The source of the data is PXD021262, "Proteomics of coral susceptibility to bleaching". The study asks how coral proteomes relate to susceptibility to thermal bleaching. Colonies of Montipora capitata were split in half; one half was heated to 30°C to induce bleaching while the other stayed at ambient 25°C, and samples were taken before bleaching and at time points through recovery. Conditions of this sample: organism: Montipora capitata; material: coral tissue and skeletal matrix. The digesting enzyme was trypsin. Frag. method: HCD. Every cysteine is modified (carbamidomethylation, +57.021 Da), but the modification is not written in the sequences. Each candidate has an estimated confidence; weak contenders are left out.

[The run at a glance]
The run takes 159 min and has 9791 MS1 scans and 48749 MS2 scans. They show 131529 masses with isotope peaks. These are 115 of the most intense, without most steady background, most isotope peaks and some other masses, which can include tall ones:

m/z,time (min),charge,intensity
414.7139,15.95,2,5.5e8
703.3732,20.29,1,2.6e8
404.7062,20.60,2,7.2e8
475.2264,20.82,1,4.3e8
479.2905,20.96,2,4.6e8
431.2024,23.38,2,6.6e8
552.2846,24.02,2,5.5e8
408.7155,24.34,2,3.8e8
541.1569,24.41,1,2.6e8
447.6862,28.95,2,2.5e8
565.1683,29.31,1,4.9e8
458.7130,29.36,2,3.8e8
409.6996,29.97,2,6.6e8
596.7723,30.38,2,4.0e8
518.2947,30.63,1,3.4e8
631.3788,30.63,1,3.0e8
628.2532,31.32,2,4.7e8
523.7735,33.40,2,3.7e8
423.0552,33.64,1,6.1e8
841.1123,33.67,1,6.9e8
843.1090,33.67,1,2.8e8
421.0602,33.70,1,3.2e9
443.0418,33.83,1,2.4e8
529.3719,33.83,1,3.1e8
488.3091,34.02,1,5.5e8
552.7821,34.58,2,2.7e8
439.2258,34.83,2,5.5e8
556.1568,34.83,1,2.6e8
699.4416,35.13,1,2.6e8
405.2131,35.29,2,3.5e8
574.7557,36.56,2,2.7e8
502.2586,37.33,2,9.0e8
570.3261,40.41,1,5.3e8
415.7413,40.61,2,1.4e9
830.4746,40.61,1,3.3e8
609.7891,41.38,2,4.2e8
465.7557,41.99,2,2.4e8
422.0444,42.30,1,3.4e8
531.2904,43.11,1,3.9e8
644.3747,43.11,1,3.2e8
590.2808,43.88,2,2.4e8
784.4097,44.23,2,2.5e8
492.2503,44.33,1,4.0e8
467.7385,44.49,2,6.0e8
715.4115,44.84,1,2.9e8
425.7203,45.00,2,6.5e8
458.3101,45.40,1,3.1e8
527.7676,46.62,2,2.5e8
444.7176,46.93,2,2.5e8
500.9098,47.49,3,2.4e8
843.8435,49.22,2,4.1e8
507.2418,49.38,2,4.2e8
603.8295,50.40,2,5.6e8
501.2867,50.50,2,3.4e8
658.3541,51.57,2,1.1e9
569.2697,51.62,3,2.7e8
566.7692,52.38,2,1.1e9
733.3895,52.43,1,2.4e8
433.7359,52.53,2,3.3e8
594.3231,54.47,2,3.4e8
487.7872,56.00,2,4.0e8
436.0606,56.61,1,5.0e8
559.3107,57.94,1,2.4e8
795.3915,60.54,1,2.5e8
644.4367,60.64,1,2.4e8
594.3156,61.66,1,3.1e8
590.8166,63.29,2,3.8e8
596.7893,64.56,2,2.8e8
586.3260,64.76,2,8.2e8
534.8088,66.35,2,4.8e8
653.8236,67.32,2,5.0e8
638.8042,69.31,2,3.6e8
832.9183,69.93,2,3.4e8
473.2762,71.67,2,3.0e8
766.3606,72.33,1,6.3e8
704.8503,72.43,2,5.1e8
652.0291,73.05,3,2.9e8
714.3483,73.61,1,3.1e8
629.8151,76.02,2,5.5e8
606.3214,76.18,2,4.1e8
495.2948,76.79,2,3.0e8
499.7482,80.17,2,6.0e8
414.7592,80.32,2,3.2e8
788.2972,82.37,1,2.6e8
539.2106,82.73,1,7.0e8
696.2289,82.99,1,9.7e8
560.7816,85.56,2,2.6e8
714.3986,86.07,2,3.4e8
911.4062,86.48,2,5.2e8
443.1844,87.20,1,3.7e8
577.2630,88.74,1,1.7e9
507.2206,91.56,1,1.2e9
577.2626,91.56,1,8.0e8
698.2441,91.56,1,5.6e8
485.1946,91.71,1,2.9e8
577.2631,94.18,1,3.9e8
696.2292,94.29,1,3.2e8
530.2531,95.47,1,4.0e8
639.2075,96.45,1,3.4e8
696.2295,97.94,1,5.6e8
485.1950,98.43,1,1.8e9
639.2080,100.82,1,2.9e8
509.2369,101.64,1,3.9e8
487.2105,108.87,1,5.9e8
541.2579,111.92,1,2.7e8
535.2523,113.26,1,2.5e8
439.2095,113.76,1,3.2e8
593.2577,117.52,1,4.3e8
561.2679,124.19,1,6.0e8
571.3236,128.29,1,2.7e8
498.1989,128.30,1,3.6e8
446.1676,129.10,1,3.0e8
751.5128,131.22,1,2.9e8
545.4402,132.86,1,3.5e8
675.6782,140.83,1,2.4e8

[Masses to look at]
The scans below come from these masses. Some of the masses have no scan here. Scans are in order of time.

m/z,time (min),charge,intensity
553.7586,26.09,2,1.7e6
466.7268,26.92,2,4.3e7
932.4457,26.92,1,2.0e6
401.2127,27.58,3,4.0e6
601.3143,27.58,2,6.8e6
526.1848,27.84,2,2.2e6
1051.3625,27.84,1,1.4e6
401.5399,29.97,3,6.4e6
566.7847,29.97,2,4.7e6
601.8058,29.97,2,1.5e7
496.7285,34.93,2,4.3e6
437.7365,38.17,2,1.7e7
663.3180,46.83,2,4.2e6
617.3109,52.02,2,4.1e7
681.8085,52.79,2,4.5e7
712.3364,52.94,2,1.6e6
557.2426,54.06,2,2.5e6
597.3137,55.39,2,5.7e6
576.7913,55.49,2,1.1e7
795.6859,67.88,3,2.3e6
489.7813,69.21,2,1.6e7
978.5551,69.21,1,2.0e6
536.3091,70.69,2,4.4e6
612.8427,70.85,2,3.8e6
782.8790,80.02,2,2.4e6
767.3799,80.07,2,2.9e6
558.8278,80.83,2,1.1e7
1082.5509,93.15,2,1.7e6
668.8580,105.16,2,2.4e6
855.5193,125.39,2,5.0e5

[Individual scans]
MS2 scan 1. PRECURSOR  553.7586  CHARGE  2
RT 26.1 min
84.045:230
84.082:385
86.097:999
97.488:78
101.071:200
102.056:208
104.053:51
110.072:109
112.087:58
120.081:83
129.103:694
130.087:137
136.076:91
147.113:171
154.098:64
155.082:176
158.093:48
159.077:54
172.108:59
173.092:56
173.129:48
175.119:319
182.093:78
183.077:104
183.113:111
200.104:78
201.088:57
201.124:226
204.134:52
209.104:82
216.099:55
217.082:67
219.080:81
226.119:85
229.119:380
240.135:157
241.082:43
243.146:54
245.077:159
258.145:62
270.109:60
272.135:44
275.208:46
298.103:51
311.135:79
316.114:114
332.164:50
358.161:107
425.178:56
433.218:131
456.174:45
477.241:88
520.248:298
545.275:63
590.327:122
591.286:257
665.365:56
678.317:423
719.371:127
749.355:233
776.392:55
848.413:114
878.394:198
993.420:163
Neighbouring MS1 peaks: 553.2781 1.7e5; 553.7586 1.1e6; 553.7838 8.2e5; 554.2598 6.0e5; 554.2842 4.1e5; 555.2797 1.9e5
Identified fragments:
| m/z | ion |
|---|---|
| 86.097 | imm(L/I) |
| 678.317 | y(7) |
| 229.119 | b(2) |
| 175.119 | y(1) |
| 520.248 | y(5) |
| 591.286 | y(6) |
| 749.355 | y(8) |
| 84.045 | imm(E-H2O) |
| 201.124 | a(2) |
| 102.056 | imm(E) |
| 878.394 | y(9) |
| 993.420 | y(10) |
| 245.077 | int(DE) |
| 433.218 | y(4) |
| 316.114 | int(DEA) |
| 358.161 | b(3) |
| 183.077 | int(EA-H2O) |
| 217.082 | int(DE-CO) |
| 112.087 | imm(R-NH3) |
| 201.088 | int(EA) |
| 173.092 | int(EA-CO) |
| 216.099 | int(ASG) |
| 159.077 | int(AS) |
| 298.103 | int(DEA-H2O) |
| 158.093 | y(1)-NH3 |
| 272.135 | y(2)-NH3 |
Interpretation: IDEASASGSNR
Posterior probability: 99%

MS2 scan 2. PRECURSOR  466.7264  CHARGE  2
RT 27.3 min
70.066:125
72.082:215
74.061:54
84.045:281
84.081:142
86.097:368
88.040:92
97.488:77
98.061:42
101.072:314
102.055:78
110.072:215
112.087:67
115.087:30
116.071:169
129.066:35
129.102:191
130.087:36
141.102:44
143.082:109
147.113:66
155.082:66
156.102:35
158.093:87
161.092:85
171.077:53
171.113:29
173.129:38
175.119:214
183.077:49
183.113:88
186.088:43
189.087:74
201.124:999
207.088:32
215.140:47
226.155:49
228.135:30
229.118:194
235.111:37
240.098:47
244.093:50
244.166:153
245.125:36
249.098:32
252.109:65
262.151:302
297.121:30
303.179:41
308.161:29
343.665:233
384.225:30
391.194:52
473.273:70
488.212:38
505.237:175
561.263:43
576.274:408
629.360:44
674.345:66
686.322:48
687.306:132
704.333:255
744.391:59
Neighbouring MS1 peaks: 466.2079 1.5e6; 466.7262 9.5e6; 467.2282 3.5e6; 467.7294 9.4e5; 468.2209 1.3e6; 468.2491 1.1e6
Identified fragments:
| m/z | ion |
|---|---|
| 201.124 | a(2) |
| 576.274 | y(5) |
| 86.097 | imm(L/I) |
| 101.072 | imm(Q) |
| 262.151 | y(2) |
| 84.045 | imm(E-H2O) |
| 704.333 | y(6) |
| 343.665 | y(6)-H2O 2+ |
| 175.119 | y(1) |
| 229.118 | b(2) |
| 505.237 | y(4) |
| 687.306 | y(6)-NH3 |
| 88.040 | a(1) |
| 158.093 | y(1)-NH3 |
| 102.055 | imm(E) |
| 112.087 | imm(R-NH3) |
| 391.194 | y(3) |
| 244.093 | int(NE) |
| 686.322 | y(6)-H2O |
| 186.088 | int(AN) |
| 488.212 | y(4)-NH3 |
| 245.125 | y(2)-NH3 |
Interpretation: DLQANESR
Posterior probability: 95%

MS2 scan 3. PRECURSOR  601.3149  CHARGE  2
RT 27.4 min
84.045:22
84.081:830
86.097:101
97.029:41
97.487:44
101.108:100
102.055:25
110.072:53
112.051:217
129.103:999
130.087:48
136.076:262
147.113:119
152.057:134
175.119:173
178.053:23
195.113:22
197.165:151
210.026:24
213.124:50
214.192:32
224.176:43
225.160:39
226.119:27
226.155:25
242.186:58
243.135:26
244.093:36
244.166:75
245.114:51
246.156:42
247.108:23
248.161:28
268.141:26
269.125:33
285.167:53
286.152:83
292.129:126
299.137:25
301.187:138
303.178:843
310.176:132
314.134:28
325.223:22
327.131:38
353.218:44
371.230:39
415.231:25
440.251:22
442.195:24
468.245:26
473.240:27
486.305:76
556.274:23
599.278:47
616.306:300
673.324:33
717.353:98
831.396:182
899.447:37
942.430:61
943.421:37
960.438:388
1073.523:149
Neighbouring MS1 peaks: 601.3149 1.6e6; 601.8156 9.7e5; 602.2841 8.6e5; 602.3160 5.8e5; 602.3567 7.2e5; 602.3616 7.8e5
Identified fragments:
| m/z | ion |
|---|---|
| 303.178 | y(2) |
| 84.081 | imm(K-NH3) |
| 960.438 | y(8) |
| 616.306 | y(5) |
| 831.396 | y(7) |
| 175.119 | y(1) |
| 1073.523 | y(9) |
| 86.097 | imm(L/I) |
| 101.108 | a(1) |
| 717.353 | y(6) |
| 286.152 | y(2)-NH3 |
| 942.430 | y(8)-H2O |
| 242.186 | b(2) |
| 285.167 | y(2)-H2O |
| 599.278 | y(5)-NH3 |
| 353.218 | b(3)-H2O |
| 224.176 | b(2)-H2O |
| 371.230 | b(3) |
| 225.160 | b(2)-NH3 |
| 943.421 | y(8)-NH3 |
| 899.447 | b(8) |
| 244.093 | int(EN) |
| 214.192 | a(2) |
| 314.134 | int(PTD) |
| 243.135 | int(IE) |
| 468.245 | b(4)-NH3 |
| 102.055 | imm(E) |
| 442.195 | int(ENTP) |
| 84.045 | imm(E-H2O) |
Interpretation: KIENTPTDQR
Posterior probability: 99%

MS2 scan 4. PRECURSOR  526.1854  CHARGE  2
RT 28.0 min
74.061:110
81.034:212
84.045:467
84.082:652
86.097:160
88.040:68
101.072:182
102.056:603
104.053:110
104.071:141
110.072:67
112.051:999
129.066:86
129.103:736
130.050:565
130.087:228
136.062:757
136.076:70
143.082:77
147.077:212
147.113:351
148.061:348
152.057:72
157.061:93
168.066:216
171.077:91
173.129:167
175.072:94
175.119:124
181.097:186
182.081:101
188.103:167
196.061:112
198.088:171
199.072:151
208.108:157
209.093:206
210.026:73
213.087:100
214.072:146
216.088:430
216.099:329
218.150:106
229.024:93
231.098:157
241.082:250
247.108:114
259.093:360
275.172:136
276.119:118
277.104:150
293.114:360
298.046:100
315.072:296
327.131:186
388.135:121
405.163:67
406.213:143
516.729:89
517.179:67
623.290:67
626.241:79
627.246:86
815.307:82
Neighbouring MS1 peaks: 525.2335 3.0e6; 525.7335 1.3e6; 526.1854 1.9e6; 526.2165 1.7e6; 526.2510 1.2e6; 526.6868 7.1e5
Identified fragments:
| m/z | ion |
|---|---|
| 102.056 | a(1) |
| 130.050 | y(1)-H2O |
| 84.045 | imm(E-H2O) |
| 259.093 | b(2) |
| 148.061 | y(1) |
| 241.082 | b(2)-H2O |
| 231.098 | a(2) |
| 277.104 | y(2) |
| 388.135 | b(3) |
| 517.179 | b(4) |
Interpretation: EEEEEEEE
Posterior probability: 98%

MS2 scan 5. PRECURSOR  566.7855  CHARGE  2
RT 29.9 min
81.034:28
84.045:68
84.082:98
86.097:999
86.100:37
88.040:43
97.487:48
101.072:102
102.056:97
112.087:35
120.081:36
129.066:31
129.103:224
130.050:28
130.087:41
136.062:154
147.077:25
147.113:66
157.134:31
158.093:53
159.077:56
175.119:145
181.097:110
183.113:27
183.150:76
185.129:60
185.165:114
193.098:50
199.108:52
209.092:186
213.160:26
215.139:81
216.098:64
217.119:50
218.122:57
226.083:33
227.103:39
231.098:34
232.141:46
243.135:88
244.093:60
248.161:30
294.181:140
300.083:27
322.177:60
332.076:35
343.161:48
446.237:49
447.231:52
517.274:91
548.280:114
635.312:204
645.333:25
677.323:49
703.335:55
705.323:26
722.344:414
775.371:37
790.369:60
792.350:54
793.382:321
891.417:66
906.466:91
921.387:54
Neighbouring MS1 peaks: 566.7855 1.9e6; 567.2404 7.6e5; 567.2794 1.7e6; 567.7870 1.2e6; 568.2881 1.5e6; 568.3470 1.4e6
Identified fragments:
| m/z | ion |
|---|---|
| 86.097 | imm(L/I) |
| 722.344 | y(7) |
| 793.382 | y(8) |
| 635.312 | y(6) |
| 209.092 | b(2)-H2O |
| 175.119 | y(1) |
| 548.280 | y(5) |
| 102.056 | a(1) |
| 906.466 | y(9) |
| 84.045 | imm(E-H2O) |
| 216.098 | int(TN) |
| 322.177 | b(3)-H2O |
| 185.129 | int(IA) |
| 159.077 | int(AS) |
| 158.093 | y(1)-NH3 |
| 447.231 | y(4) |
| 199.108 | a(2) |
| 232.141 | y(2) |
| 227.103 | b(2) |
| 775.371 | y(8)-H2O |
| 112.087 | imm(R-NH3) |
| 157.134 | int(IA-CO) |
| 705.323 | y(7)-NH3 |
Interpretation: EPIASSTNTGR
Posterior probability: 99%

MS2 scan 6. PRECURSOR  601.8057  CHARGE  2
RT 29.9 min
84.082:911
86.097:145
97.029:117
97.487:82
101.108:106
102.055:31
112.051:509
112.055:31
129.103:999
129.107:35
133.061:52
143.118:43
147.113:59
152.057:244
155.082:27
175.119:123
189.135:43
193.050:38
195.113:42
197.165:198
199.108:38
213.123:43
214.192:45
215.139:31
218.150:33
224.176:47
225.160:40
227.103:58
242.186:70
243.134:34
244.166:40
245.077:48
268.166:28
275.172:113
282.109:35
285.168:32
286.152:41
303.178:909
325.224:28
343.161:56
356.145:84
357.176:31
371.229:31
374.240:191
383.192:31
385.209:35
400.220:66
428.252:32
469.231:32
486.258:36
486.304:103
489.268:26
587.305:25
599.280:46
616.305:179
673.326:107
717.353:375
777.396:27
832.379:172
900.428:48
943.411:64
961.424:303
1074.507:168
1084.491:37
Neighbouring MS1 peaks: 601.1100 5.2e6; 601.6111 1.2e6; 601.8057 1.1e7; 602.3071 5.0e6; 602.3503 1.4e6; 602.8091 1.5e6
Compared with scan 3, this peptide measures about 0.98 Da heavier. Shared peaks include that scan's b(2), b(3), y(1), y(2), y(5) and y(6). Shifted by that mass: scan 3's b(8) to 900.428, y(7) to 832.379, y(8) to 961.424, y(9) to 1074.507.
Identified fragments:
| m/z | ion |
|---|---|
| 84.082 | imm(K-NH3) |
| 303.178 | y(2) |
| 717.353 | y(6) |
| 961.424 | y(8) |
| 616.305 | y(5) |
| 832.379 | y(7) |
| 1074.507 | y(9) |
| 86.097 | imm(L/I) |
| 175.119 | y(1) |
| 101.108 | a(1) |
| 242.186 | b(2) |
| 943.411 | y(8)-H2O |
| 900.428 | b(8) |
| 224.176 | b(2)-H2O |
| 599.280 | y(5)-NH3 |
| 214.192 | a(2) |
| 286.152 | y(2)-NH3 |
| 225.160 | b(2)-NH3 |
| 486.258 | b(4) |
| 285.168 | y(2)-H2O |
| 469.231 | b(4)-NH3 |
| 102.055 | imm(E) |
| 371.229 | b(3) |
| 587.305 | b(5) |
Interpretation: KIEN(deam)TPTDQR
Posterior probability: 99%

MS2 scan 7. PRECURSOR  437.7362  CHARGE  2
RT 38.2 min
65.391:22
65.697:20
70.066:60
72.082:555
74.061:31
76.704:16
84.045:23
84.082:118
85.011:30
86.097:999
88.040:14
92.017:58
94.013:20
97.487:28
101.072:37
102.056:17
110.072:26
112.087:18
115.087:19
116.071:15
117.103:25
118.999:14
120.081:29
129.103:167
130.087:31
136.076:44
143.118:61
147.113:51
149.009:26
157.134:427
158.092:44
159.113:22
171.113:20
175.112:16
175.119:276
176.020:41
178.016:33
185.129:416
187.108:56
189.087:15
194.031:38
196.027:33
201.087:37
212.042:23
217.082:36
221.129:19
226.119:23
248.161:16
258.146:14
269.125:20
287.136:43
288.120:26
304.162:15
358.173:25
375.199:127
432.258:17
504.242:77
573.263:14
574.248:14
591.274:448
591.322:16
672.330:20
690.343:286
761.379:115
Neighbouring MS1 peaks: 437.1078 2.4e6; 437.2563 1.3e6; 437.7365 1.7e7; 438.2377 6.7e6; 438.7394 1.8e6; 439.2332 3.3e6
Identified fragments:
| m/z | ion |
|---|---|
| 86.097 | imm(L/I) |
| 72.082 | imm(V) |
| 591.274 | y(5) |
| 157.134 | a(2) |
| 185.129 | b(2) |
| 690.343 | y(6) |
| 175.119 | y(1) |
| 375.199 | y(3) |
| 761.379 | y(7) |
| 504.242 | y(4) |
| 143.118 | int(AV-CO) |
| 187.108 | int(VS) |
| 158.092 | y(1)-NH3 |
| 287.136 | y(2)-NH3 |
| 201.087 | int(EA) |
| 217.082 | int(SE) |
| 288.120 | int(SEA) |
| 358.173 | y(3)-NH3 |
| 84.045 | imm(E-H2O) |
| 159.113 | int(VS-CO) |
| 672.330 | y(6)-H2O |
| 171.113 | int(AV) |
| 112.087 | imm(R-NH3) |
| 102.056 | imm(E) |
| 189.087 | int(SE-CO) |
| 304.162 | y(2) |
| 573.263 | y(5)-H2O |
| 574.248 | y(5)-NH3 |
| 258.146 | int(AVS) |
Interpretation: LAVSEAER
Posterior probability: 99%

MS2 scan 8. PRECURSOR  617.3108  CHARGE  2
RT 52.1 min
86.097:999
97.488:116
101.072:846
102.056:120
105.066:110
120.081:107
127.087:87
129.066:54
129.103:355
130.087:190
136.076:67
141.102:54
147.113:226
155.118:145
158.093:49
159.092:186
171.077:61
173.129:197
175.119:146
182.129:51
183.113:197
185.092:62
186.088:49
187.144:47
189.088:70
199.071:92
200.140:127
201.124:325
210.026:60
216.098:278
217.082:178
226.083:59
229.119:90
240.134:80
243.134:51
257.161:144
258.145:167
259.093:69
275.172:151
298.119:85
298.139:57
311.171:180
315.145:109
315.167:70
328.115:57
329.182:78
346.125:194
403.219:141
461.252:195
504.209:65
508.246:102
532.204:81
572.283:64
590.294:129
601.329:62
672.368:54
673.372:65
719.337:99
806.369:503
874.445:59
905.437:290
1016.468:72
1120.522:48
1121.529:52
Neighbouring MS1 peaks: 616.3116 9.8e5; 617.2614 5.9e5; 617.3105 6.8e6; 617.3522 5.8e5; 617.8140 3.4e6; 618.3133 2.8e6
Identified fragments:
| m/z | ion |
|---|---|
| 86.097 | imm(L/I) |
| 101.072 | imm(Q) |
| 806.369 | y(6) |
| 129.103 | y(1)-H2O |
| 201.124 | b(2) |
| 905.437 | y(7) |
| 216.098 | int(SQ) |
| 147.113 | y(1) |
| 173.129 | a(2) |
| 183.113 | b(2)-H2O |
| 461.252 | y(3) |
| 346.125 | int(SEE) |
| 130.087 | y(1)-NH3 |
| 159.092 | imm(W) |
| 311.171 | b(3)-H2O |
| 217.082 | int(SE) |
| 258.145 | y(2)-NH3 |
| 275.172 | y(2) |
| 257.161 | y(2)-H2O |
| 590.294 | y(4) |
| 102.056 | imm(E) |
| 315.145 | int(WQ) |
| 508.246 | y(8)-H2O 2+ |
| 719.337 | y(5) |
| 199.071 | int(SE-H2O) |
| 532.204 | int(SEEW) |
| 329.182 | b(3) |
| 1016.468 | y(8)-NH3 |
| 315.167 | int(SQV) |
| 189.088 | int(SE-CO) |
| 259.093 | int(EE) |
| 572.283 | y(4)-H2O |
| 328.115 | int(SEE-H2O) |
| 1121.529 | y(9) M+1 |
| 1120.522 | y(9) |
Interpretation: LSQVSEEWQK
Posterior probability: 99%

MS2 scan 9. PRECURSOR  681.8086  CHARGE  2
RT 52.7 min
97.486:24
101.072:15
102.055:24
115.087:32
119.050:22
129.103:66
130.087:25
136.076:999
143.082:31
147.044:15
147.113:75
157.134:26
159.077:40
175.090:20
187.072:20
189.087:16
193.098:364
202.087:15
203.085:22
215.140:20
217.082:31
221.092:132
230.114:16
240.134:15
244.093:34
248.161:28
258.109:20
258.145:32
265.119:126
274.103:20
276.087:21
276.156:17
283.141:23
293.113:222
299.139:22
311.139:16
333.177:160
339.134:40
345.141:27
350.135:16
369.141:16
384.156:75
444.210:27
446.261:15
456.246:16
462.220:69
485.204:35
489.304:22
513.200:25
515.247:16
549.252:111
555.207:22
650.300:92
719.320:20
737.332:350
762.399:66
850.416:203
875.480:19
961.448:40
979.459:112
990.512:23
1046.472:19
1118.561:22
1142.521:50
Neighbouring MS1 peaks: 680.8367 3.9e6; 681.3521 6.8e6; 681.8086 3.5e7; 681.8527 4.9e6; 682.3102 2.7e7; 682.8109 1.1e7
Identified fragments:
| m/z | ion |
|---|---|
| 136.076 | imm(Y) |
| 193.098 | a(2) |
| 737.332 | y(7) |
| 293.113 | int(YE) |
| 850.416 | y(8) |
| 333.177 | y(3) |
| 221.092 | b(2) |
| 265.119 | int(YE-CO) |
| 979.459 | y(9) |
| 549.252 | y(5) |
| 650.300 | y(6) |
| 147.113 | y(1) |
| 384.156 | b(3) |
| 462.220 | y(4) |
| 129.103 | y(1)-H2O |
| 1142.521 | y(10) |
| 961.448 | y(9)-H2O |
| 159.077 | int(Q(deam)G-CO) |
| 485.204 | a(4) |
| 258.145 | y(2)-H2O |
| 217.082 | int(SQ(deam)) |
| 444.210 | y(4)-H2O |
| 513.200 | b(4) |
| 130.087 | y(1)-NH3 |
| 102.055 | imm(E) |
| 274.103 | int(SQ(deam)G) |
| 187.072 | int(Q(deam)G) |
| 719.320 | y(7)-H2O |
| 276.156 | y(2) |
| 189.087 | int(ST) |
Interpretation: GYYEISTSQ(deam)GEK
Posterior probability: 99%

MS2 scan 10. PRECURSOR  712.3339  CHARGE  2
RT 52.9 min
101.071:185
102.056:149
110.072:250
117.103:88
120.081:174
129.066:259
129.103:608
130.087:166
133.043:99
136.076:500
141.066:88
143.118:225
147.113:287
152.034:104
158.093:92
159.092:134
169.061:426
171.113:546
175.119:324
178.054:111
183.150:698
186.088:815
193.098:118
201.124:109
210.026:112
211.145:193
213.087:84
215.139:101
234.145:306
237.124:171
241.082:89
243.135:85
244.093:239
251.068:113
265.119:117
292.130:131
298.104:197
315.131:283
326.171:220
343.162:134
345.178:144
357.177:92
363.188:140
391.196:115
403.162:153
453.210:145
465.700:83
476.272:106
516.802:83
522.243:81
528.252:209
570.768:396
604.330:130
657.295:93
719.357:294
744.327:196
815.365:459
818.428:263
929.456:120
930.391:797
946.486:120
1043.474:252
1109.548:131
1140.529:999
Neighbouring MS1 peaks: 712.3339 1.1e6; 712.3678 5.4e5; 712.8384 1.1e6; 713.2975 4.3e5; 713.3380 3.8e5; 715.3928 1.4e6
Identified fragments:
| m/z | ion |
|---|---|
| 186.088 | b(2) |
| 930.391 | b(8)-H2O |
| 129.103 | y(1)-H2O |
| 136.076 | imm(Y) |
| 169.061 | b(2)-NH3 |
| 234.145 | y(2) |
| 719.357 | y(6) |
| 147.113 | y(1) |
| 315.131 | b(3) |
| 818.428 | y(7) |
| 1043.474 | b(9)-H2O |
| 298.104 | b(3)-NH3 |
| 101.071 | imm(Q) |
| 130.087 | y(1)-NH3 |
| 102.056 | imm(E) |
| 345.178 | y(3)-H2O |
| 363.188 | y(3) |
| 343.162 | int(QVD) |
| 1109.548 | y(9) |
| 604.330 | y(5) |
| 929.456 | y(8)-NH3 |
| 946.486 | y(8) |
| 391.196 | int(YQV) |
| 476.272 | y(4) |
| 357.177 | int(DQL) |
| 158.093 | a(2) |
Interpretation: GQEYQVDQLESK
Posterior probability: 90%

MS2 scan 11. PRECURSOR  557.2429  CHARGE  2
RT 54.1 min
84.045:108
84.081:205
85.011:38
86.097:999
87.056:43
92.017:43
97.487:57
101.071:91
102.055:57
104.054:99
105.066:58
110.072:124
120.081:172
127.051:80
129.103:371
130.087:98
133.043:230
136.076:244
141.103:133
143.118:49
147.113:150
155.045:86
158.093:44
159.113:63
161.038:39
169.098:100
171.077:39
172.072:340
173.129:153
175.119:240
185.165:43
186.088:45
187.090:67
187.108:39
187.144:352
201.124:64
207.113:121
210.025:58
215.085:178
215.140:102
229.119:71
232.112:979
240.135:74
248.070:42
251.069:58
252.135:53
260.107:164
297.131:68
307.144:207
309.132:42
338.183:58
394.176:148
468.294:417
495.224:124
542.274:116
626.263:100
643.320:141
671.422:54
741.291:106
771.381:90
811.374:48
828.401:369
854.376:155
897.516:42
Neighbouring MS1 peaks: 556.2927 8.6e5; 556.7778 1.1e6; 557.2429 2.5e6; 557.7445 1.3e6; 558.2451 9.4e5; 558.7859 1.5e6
Identified fragments:
| m/z | ion |
|---|---|
| 86.097 | imm(L/I) |
| 232.112 | a(2) |
| 129.103 | y(1)-H2O |
| 133.043 | a(1) |
| 307.144 | y(2) |
| 84.081 | imm(K-NH3) |
| 260.107 | b(2) |
| 854.376 | y(7) |
| 147.113 | y(1) |
| 394.176 | y(3) |
| 495.224 | y(4) |
| 741.291 | y(6) |
| 626.263 | y(5) |
| 104.054 | imm(M) |
| 130.087 | y(1)-NH3 |
Interpretation: CVLDMTSCK
Posterior probability: 99%

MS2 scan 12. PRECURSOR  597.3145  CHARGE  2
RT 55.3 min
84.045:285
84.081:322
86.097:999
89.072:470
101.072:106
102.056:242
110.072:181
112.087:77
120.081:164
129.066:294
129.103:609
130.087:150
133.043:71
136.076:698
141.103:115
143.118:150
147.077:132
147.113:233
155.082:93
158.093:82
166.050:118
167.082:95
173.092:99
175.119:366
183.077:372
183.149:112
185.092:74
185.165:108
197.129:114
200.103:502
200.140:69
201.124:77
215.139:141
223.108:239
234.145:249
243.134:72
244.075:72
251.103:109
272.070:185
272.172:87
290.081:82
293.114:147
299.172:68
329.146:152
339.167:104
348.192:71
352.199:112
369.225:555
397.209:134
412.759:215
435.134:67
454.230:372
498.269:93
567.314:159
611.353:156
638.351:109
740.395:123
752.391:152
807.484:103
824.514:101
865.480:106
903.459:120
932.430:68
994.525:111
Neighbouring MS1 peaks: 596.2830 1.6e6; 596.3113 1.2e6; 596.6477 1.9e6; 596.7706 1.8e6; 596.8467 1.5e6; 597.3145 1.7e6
Identified fragments:
| m/z | ion |
|---|---|
| 86.097 | imm(L/I) |
| 136.076 | imm(Y) |
| 129.103 | y(1)-H2O |
| 200.103 | b(2) |
| 183.077 | b(2)-NH3 |
| 454.230 | y(4) |
| 84.081 | imm(K-NH3) |
| 84.045 | imm(E-H2O) |
| 234.145 | y(2) |
| 102.056 | imm(E) |
| 147.113 | y(1) |
| 567.314 | y(5) |
| 752.391 | y(7) |
| 329.146 | b(3) |
| 130.087 | y(1)-NH3 |
| 397.209 | y(3) |
| 740.395 | b(7) |
| 994.525 | y(9) |
| 638.351 | y(6) |
| 865.480 | y(8) |
| 101.072 | imm(Q) |
| 299.172 | int(LNA) |
Interpretation: AQELNALGYSK
Posterior probability: 99%

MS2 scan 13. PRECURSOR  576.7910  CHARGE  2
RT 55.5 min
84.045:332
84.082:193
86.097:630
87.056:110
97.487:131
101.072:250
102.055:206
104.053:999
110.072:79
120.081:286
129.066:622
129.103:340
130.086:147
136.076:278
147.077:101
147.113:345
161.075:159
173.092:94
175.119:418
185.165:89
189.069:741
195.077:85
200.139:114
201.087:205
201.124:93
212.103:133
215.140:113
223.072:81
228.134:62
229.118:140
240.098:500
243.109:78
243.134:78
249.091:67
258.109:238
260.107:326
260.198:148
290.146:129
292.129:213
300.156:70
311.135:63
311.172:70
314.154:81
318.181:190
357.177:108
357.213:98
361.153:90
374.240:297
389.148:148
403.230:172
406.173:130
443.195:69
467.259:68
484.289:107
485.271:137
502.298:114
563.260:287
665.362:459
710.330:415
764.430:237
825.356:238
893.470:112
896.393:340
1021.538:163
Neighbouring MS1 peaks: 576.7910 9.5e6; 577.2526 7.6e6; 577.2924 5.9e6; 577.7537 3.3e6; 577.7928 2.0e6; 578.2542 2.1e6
Identified fragments:
| m/z | ion |
|---|---|
| 104.053 | imm(M) |
| 189.069 | b(2) |
| 86.097 | imm(L/I) |
| 129.066 | int(GA) |
| 240.098 | int(GAE-H2O) |
| 665.362 | y(5) |
| 147.113 | y(1) |
| 129.103 | y(1)-H2O |
| 84.045 | imm(E-H2O) |
| 260.107 | b(3) |
| 374.240 | y(3) |
| 136.076 | imm(Y) |
| 101.072 | imm(Q) |
| 258.109 | int(GAE) |
| 764.430 | y(6) |
| 292.129 | int(YQ) |
| 102.055 | imm(E) |
| 201.087 | int(AE) |
| 84.082 | imm(K-NH3) |
| 1021.538 | y(9) |
| 161.075 | a(2) |
| 389.148 | b(4) |
| 260.198 | y(2) |
| 130.086 | y(1)-NH3 |
| 229.118 | int(EV) |
| 485.271 | y(4)-NH3 |
| 406.173 | int(YQN) |
| 502.298 | y(4) |
| 200.139 | int(NL-CO) |
| 893.470 | y(7) |
| 87.056 | imm(N) |
| 357.177 | int(GAEV) |
| 484.289 | y(4)-H2O |
| 357.213 | y(3)-NH3 |
| 173.092 | int(AE-CO) |
| 201.124 | int(EV-CO) |
| 361.153 | a(4) |
| 243.109 | int(QN) |
| 300.156 | int(AEV) |
| 228.134 | int(NL) |
Interpretation: MGAEVYQNLK
Posterior probability: 99%

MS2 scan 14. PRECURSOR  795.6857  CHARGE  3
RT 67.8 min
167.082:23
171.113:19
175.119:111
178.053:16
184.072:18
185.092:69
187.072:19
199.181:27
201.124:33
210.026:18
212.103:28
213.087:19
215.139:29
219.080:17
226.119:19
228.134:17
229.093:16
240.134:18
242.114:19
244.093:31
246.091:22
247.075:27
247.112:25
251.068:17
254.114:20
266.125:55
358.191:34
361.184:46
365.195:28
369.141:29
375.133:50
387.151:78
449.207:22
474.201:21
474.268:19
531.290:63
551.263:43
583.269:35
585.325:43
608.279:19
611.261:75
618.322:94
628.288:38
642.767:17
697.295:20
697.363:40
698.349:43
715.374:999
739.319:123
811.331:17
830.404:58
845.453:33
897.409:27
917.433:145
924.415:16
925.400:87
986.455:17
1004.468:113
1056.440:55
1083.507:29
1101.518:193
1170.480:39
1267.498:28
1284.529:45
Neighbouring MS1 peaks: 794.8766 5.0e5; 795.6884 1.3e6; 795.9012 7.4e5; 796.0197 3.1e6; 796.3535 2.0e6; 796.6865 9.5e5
Identified fragments:
| m/z | ion |
|---|---|
| 715.374 | y(7) |
| 1101.518 | y(11) |
| 917.433 | y(9) |
| 739.319 | b(6) |
| 1004.468 | y(10) |
| 175.119 | y(1) |
| 618.322 | y(6) |
| 925.400 | b(7) |
| 387.151 | int(PSSD) |
| 611.261 | b(5) |
| 185.092 | int(PS) |
| 531.290 | y(5) |
| 830.404 | y(8) |
| 266.125 | int(HQ) |
| 1056.440 | b(8) |
| 375.133 | b(3) |
| 361.184 | y(3) |
| 1284.529 | b(10) |
| 698.349 | y(7)-NH3 |
| 551.263 | y(11) 2+ |
| 697.363 | y(7)-H2O |
| 1170.480 | b(9) |
| 583.269 | a(5) |
| 358.191 | y(7) 2+ |
| 244.093 | int(DQ) |
| 1083.507 | y(11)-H2O |
| 365.195 | int(QVH) |
| 212.103 | int(NP) |
| 1267.498 | b(10)-NH3 |
| 247.075 | b(2) |
| 897.409 | a(7) |
| 167.082 | int(PS-H2O) |
| 246.091 | int(MN) |
| 474.201 | b(4) |
| 242.114 | int(PSG) |
| 474.268 | y(4) |
| 171.113 | int(GL) |
| 608.279 | y(12) 2+ |
| 213.087 | int(DP) |
| 187.072 | int(GE) |
| 642.767 | b(10) 2+ |
| 219.080 | a(2) |
| 986.455 | y(10)-H2O |
| 228.134 | int(QV) |
| 229.093 | int(NN) |
Interpretation: MDQVHQWMNNPSSDPSGLGER
Posterior probability: 99%

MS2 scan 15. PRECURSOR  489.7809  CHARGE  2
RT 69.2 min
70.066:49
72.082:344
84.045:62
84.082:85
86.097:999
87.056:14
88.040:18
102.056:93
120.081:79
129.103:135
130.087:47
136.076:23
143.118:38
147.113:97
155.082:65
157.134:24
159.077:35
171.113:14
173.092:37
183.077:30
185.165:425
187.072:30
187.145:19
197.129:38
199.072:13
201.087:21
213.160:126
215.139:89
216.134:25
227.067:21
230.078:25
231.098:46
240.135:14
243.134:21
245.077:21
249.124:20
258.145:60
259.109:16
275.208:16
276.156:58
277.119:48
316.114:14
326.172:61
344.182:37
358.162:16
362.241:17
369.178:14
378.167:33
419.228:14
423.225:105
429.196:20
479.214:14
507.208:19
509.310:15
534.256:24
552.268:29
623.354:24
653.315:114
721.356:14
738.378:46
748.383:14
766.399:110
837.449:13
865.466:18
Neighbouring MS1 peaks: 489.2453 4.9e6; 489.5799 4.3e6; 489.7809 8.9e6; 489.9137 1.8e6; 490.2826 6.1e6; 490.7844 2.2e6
Identified fragments:
| m/z | ion |
|---|---|
| 86.097 | imm(L/I) |
| 185.165 | a(2) |
| 72.082 | imm(V) |
| 129.103 | y(1)-H2O |
| 213.160 | b(2) |
| 653.315 | y(5) |
| 766.399 | y(6) |
| 423.225 | y(3) |
| 147.113 | y(1) |
| 102.056 | imm(E) |
| 215.139 | int(IT) |
| 84.082 | imm(K-NH3) |
| 120.081 | imm(F) |
| 84.045 | imm(E-H2O) |
| 326.172 | int(ITE-H2O) |
| 258.145 | y(2)-H2O |
| 276.156 | y(2) |
| 277.119 | int(EF) |
| 130.087 | y(1)-NH3 |
| 231.098 | int(TE) |
| 197.129 | int(IT-H2O) |
| 344.182 | int(ITE) |
| 378.167 | int(TEF) |
| 552.268 | y(4) |
| 534.256 | y(4)-H2O |
| 249.124 | int(EF-CO) |
| 187.145 | int(IT-CO) |
| 507.208 | int(TEFE) |
| 865.466 | y(7) |
| 259.109 | int(EF-H2O) |
| 748.383 | y(6)-H2O |
Interpretation: LVITEFEK
Posterior probability: 99%

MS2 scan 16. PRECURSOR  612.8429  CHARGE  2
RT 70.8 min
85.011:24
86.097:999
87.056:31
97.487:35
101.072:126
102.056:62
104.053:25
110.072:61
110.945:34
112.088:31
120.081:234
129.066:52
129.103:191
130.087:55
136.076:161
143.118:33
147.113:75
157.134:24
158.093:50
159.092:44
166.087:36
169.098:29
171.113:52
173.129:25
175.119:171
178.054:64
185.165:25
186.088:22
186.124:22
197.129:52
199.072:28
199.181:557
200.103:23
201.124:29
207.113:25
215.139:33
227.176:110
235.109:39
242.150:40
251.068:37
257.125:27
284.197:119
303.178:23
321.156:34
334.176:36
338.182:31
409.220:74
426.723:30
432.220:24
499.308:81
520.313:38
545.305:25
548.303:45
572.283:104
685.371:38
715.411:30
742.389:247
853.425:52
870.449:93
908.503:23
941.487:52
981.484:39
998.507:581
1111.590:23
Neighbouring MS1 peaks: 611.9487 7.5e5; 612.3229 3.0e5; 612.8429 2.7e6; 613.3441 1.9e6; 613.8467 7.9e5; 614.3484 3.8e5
Identified fragments:
| m/z | ion |
|---|---|
| 86.097 | imm(L/I) |
| 998.507 | y(9) |
| 199.181 | a(2) |
| 742.389 | y(6) |
| 175.119 | y(1) |
| 136.076 | imm(Y) |
| 101.072 | imm(Q) |
| 284.197 | b(3) |
| 227.176 | b(2) |
| 572.283 | y(4) |
| 870.449 | y(7) |
| 409.220 | y(3) |
| 941.487 | y(8) |
| 129.066 | int(GA) |
| 171.113 | int(IG) |
| 853.425 | y(7)-NH3 |
| 158.093 | y(1)-NH3 |
| 242.150 | int(IGA) |
| 235.109 | int(YA) |
| 981.484 | y(9)-NH3 |
| 685.371 | y(5) |
| 334.176 | int(GLY) |
| 321.156 | y(2)-NH3 |
| 143.118 | int(IG-CO) |
| 112.088 | imm(R-NH3) |
| 338.182 | y(2) |
| 257.125 | int(GAQ) |
| 207.113 | int(YA-CO) |
| 200.103 | int(AQ) |
| 1111.590 | y(10) |
| 186.088 | int(QG) |
Interpretation: LIGAQGLYAYR
Posterior probability: 99%

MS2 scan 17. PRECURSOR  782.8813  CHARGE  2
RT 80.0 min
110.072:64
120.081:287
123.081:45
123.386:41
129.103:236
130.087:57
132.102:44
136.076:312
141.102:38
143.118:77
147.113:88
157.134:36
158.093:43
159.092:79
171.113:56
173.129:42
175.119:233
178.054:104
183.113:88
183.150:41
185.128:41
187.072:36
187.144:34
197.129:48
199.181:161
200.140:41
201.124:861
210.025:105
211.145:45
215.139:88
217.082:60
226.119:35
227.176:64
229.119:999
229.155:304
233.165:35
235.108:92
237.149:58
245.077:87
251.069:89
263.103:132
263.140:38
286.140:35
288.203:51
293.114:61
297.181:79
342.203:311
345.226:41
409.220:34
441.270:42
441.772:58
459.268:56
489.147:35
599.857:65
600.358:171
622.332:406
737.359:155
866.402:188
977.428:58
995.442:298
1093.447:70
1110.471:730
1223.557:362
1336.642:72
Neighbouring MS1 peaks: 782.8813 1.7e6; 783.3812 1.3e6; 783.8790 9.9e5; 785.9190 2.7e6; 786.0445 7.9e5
Identified fragments:
| m/z | ion |
|---|---|
| 229.119 | b(2) |
| 201.124 | a(2) |
| 1110.471 | y(9) |
| 622.332 | y(5) |
| 1223.557 | y(10) |
| 136.076 | imm(Y) |
| 342.203 | b(3) |
| 995.442 | y(8) |
| 175.119 | y(1) |
| 866.402 | y(7) |
| 199.181 | int(LL-CO) |
| 737.359 | y(6) |
| 245.077 | int(DE) |
| 143.118 | int(GL-CO) |
| 1336.642 | y(11) |
| 1093.447 | y(9)-NH3 |
| 227.176 | int(LL) |
| 217.082 | int(DE-CO) |
| 977.428 | y(8)-H2O |
| 459.268 | y(4) |
| 171.113 | int(GL) |
| 288.203 | y(2) |
| 158.093 | y(1)-NH3 |
| 345.226 | y(3) |
| 489.147 | int(DEED) |
Interpretation: DLLIDEEDYNGLR
Posterior probability: 99%

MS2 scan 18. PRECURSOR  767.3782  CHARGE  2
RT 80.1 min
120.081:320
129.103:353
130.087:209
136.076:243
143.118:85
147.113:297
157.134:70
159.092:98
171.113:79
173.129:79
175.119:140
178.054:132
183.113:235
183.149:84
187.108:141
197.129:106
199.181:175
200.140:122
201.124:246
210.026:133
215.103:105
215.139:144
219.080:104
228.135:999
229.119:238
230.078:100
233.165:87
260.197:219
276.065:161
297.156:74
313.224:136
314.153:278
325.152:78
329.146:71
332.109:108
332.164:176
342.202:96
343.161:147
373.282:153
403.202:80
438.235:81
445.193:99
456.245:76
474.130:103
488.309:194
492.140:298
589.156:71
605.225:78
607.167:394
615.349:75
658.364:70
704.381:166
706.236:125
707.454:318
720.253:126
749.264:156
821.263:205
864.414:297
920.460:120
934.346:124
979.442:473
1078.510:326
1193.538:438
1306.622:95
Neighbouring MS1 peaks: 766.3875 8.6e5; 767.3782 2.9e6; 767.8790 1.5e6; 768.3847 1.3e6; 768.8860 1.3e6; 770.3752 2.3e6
Identified fragments:
| m/z | ion |
|---|---|
| 228.135 | b(3) |
| 979.442 | y(8) |
| 1193.538 | y(10) |
| 129.103 | y(1)-H2O |
| 1078.510 | y(9) |
| 492.140 | int(DCSE) |
| 864.414 | y(7) |
| 147.113 | y(1) |
| 260.197 | y(2) |
| 130.087 | y(1)-NH3 |
| 488.309 | y(4) |
| 704.381 | y(6) |
| 373.282 | y(3) |
| 200.140 | a(3) |
| 332.109 | int(SED) |
| 445.193 | int(SEDI) |
| 342.202 | int(LLD) |
| 1306.622 | y(11) |
| 438.235 | b(5)-H2O |
| 456.245 | b(5) |
Interpretation: GGLLDVDCSEDIIK
Posterior probability: 99%

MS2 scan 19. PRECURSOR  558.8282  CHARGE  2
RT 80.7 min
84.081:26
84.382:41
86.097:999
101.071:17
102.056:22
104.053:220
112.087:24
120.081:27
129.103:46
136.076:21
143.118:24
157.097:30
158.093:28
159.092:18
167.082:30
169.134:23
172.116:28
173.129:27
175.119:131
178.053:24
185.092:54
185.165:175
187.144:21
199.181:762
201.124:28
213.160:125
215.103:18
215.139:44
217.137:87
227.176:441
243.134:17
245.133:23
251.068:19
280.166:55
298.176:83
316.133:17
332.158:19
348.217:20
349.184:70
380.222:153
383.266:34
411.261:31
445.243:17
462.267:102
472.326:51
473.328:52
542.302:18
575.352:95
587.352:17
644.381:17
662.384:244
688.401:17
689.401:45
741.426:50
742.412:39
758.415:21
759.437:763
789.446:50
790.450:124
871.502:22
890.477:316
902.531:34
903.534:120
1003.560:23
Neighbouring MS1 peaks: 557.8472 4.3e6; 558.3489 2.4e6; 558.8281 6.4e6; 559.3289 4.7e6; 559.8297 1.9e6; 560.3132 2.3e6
Identified fragments:
| m/z | ion |
|---|---|
| 86.097 | imm(L/I) |
| 759.437 | y(7) |
| 199.181 | a(2) |
| 227.176 | b(2) |
| 890.477 | y(8) |
| 662.384 | y(6) |
| 104.053 | imm(M) |
| 380.222 | y(7) 2+ |
| 175.119 | y(1) |
| 462.267 | y(4) |
| 575.352 | y(5) |
| 217.137 | int(IM-CO) |
| 298.176 | int(PSL) |
| 349.184 | y(3) |
| 280.166 | int(PSL-H2O) |
| 185.092 | int(PS) |
| 741.426 | y(7)-H2O |
| 742.412 | y(7)-NH3 |
| 411.261 | int(PSLI) |
| 157.097 | int(PS-CO) |
| 167.082 | int(PS-H2O) |
| 158.093 | y(1)-NH3 |
| 201.124 | int(SL) |
| 173.129 | int(SL-CO) |
| 112.087 | imm(R-NH3) |
| 245.133 | int(IM) |
| 1003.560 | y(9) |
| 332.158 | y(3)-NH3 |
| 542.302 | b(5) |
| 316.133 | int(MPS) |
| 445.243 | y(4)-NH3 |
Interpretation: LIMPSLISSR
Posterior probability: 99%
Apparently also in the isolation window: VLITTDLLAR [z=2] - b(2) 213.160, y(4) 472.326, y(5) 587.352, y(6) 688.401, y(7) 789.446, y(8) 902.531

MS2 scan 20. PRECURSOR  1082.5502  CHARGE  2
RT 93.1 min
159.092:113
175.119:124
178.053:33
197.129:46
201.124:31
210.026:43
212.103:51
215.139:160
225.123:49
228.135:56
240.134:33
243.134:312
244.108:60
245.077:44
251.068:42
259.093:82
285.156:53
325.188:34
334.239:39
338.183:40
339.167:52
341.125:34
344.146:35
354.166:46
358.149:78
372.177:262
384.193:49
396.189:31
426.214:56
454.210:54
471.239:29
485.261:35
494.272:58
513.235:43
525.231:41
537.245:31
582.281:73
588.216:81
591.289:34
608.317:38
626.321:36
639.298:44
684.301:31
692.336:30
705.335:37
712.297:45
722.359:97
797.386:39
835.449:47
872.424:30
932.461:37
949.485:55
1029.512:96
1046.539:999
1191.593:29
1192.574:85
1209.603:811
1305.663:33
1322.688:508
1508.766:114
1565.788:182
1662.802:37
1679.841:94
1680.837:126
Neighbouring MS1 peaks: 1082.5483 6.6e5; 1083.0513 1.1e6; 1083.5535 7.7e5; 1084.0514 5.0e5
Identified fragments:
| m/z | ion |
|---|---|
| 1046.539 | y(9) |
| 1209.603 | y(10) |
| 1322.688 | y(11) |
| 243.134 | b(2) |
| 372.177 | b(3) |
| 1565.788 | y(13) |
| 215.139 | a(2) |
| 1680.837 | y(14) M+1 |
| 175.119 | y(1) |
| 1508.766 | y(12) |
| 159.092 | imm(W) |
| 722.359 | y(6) |
| 1029.512 | y(9)-NH3 |
| 1679.841 | y(14) |
| 1192.574 | y(10)-NH3 |
| 259.093 | int(EE) |
| 358.149 | int(NGW) |
| 582.281 | b(5)-NH3 |
| 244.108 | int(GW) |
| 494.272 | y(4) |
| 228.135 | int(LN) |
| 949.485 | y(8) |
| 285.156 | int(LNG) |
| 212.103 | int(PN) |
| 225.123 | b(2)-H2O |
| 835.449 | y(7) |
| 354.166 | b(3)-H2O |
| 639.298 | b(6)-NH3 |
| 338.183 | y(2) |
| 608.317 | y(5) |
| 1662.802 | y(14)-NH3 |
| 932.461 | y(8)-NH3 |
| 705.335 | y(6)-NH3 |
| 485.261 | b(4) |
| 325.188 | int(PNI) |
| 591.289 | y(5)-NH3 |
| 1305.663 | y(11)-NH3 |
| 471.239 | int(LNGW) |
Interpretation: IEELNGWIYPNINNGVYR
Posterior probability: 99%

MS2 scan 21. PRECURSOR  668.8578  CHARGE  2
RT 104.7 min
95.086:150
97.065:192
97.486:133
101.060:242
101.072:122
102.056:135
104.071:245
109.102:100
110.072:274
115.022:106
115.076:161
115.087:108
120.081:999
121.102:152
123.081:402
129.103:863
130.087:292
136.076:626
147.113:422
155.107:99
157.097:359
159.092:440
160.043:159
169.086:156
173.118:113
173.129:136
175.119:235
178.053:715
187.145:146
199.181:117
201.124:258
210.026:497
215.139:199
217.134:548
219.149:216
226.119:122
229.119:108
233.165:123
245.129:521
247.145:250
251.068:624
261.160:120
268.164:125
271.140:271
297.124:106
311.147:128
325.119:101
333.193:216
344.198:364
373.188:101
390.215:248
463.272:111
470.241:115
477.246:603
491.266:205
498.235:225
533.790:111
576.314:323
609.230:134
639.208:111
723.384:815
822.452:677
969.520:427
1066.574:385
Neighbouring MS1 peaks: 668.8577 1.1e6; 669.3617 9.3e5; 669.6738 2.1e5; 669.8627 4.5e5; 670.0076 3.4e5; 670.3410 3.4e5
Identified fragments:
| m/z | ion |
|---|---|
| 120.081 | imm(F) |
| 129.103 | a(2) |
| 723.384 | y(6) |
| 822.452 | y(7) |
| 477.246 | y(4) |
| 217.134 | int(PF-CO) |
| 245.129 | int(PF) |
| 159.092 | imm(W) |
| 969.520 | y(8) |
| 147.113 | y(1) |
| 1066.574 | y(9) |
| 344.198 | int(PFV) |
| 157.097 | b(2) |
| 576.314 | y(5) |
| 130.087 | y(1)-NH3 |
| 271.140 | b(3) |
| 247.145 | int(FV) |
| 390.215 | y(3) |
| 498.235 | b(5)-NH3 |
| 333.193 | y(2) |
| 219.149 | int(FV-CO) |
| 491.266 | int(PFVF) |
| 533.790 | y(9) 2+ |
| 373.188 | y(3)-NH3 |
Interpretation: VGNPFVFVSGWK
Posterior probability: 99%

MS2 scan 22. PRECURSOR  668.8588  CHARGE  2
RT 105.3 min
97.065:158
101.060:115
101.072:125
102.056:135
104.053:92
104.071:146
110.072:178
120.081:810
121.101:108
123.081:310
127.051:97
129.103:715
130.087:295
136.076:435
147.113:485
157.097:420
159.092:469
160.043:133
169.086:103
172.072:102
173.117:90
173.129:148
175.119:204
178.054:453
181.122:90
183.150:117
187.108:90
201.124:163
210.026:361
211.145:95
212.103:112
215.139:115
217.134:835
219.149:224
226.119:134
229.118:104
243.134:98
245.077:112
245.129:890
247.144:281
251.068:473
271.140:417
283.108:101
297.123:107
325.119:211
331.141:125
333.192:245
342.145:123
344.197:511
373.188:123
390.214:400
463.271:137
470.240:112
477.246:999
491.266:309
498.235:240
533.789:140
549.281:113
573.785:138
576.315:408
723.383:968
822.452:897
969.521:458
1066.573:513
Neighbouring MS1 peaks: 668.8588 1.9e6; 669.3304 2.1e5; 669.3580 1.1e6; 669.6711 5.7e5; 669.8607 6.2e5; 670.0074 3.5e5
Same precursor as scan 21. Shared peaks include that scan's y(3), y(4), y(5), y(6), y(7), y(8), y(9) and y(9) 2+.
Identified fragments:
| m/z | ion |
|---|---|
| 477.246 | y(4) |
| 723.383 | y(6) |
| 822.452 | y(7) |
| 245.129 | int(PF) |
| 217.134 | int(PF-CO) |
| 120.081 | imm(F) |
| 129.103 | a(2) |
| 1066.573 | y(9) |
| 344.197 | int(PFV) |
| 147.113 | y(1) |
| 159.092 | imm(W) |
| 969.521 | y(8) |
| 157.097 | b(2) |
| 271.140 | b(3) |
| 576.315 | y(5) |
| 390.214 | y(3) |
| 491.266 | int(PFVF) |
| 130.087 | y(1)-NH3 |
| 247.144 | int(FV) |
| 333.192 | y(2) |
| 498.235 | b(5)-NH3 |
| 219.149 | int(FV-CO) |
| 533.789 | y(9) 2+ |
| 331.141 | int(SGW) |
| 373.188 | y(3)-NH3 |
| 212.103 | int(NP) |
| 172.072 | int(GN) |
| 187.108 | int(VS) |
Interpretation: VGNPFVFVSGWK
Posterior probability: 99%

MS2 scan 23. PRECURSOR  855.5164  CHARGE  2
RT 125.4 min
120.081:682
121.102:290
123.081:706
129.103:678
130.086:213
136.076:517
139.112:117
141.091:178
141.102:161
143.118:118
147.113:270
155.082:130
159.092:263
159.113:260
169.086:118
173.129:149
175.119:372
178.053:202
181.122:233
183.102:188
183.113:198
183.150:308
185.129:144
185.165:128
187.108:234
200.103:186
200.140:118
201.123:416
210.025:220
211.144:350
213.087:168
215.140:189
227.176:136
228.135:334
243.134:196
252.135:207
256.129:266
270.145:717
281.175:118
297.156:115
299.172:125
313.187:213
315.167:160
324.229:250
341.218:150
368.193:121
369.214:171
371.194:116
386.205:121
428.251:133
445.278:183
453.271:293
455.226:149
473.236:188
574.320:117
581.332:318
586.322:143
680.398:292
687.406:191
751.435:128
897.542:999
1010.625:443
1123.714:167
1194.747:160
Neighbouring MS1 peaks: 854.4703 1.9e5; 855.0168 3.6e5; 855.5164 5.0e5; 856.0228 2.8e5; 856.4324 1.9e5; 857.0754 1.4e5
Identified fragments:
| m/z | ion |
|---|---|
| 897.542 | y(8) |
| 270.145 | b(3)-H2O |
| 129.103 | y(1)-H2O |
| 1010.625 | y(9) |
| 201.123 | b(2) |
| 581.332 | int(PLLEQ) |
| 453.271 | int(PLLE) |
| 680.398 | int(PLLEQV) |
| 147.113 | y(1) |
| 324.229 | int(ILP) |
| 313.187 | int(QAI) |
| 130.086 | y(1)-NH3 |
| 183.113 | b(2)-H2O |
| 687.406 | y(6) |
| 445.278 | y(4) |
| 369.214 | b(4)-H2O |
| 1123.714 | y(10) |
| 315.167 | int(SVQ) |
| 1194.747 | y(11) |
| 173.129 | a(2) |
| 586.322 | b(6) |
| 428.251 | y(4)-NH3 |
| 299.172 | int(VQA) |
| 386.205 | int(SVQA) |
| 200.140 | y(2)-H2O |
| 574.320 | y(5) |
| 371.194 | int(LEQ) |
| 297.156 | int(SVQ-H2O) |
Interpretation: ISSVQAILPLLEQVAK selected as M+1
Posterior probability: 99%

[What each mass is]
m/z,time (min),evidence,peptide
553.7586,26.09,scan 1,IDEASASGSNR
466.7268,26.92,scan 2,DLQANESR
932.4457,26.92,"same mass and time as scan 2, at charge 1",DLQANESR
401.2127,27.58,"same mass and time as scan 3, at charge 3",KIENTPTDQR
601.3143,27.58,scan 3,KIENTPTDQR
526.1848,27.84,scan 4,EEEEEEEE
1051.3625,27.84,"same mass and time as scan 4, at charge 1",EEEEEEEE
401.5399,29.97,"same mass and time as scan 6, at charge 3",KIEN(deam)TPTDQR
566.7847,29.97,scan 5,EPIASSTNTGR
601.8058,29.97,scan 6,KIEN(deam)TPTDQR
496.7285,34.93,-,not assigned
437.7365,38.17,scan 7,LAVSEAER
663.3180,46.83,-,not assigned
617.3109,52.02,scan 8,LSQVSEEWQK
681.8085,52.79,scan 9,GYYEISTSQ(deam)GEK
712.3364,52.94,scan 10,GQEYQVDQLESK
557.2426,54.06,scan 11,CVLDMTSCK
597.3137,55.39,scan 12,AQELNALGYSK
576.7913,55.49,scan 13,MGAEVYQNLK
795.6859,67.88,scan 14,MDQVHQWMNNPSSDPSGLGER
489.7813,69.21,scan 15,LVITEFEK
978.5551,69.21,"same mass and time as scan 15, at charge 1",LVITEFEK
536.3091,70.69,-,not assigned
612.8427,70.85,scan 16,LIGAQGLYAYR
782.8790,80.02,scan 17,DLLIDEEDYNGLR
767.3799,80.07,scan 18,GGLLDVDCSEDIIK
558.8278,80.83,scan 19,LIMPSLISSR
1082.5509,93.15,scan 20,IEELNGWIYPNINNGVYR
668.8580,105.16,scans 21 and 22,VGNPFVFVSGWK
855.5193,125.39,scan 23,ISSVQAILPLLEQVAK selected as M+1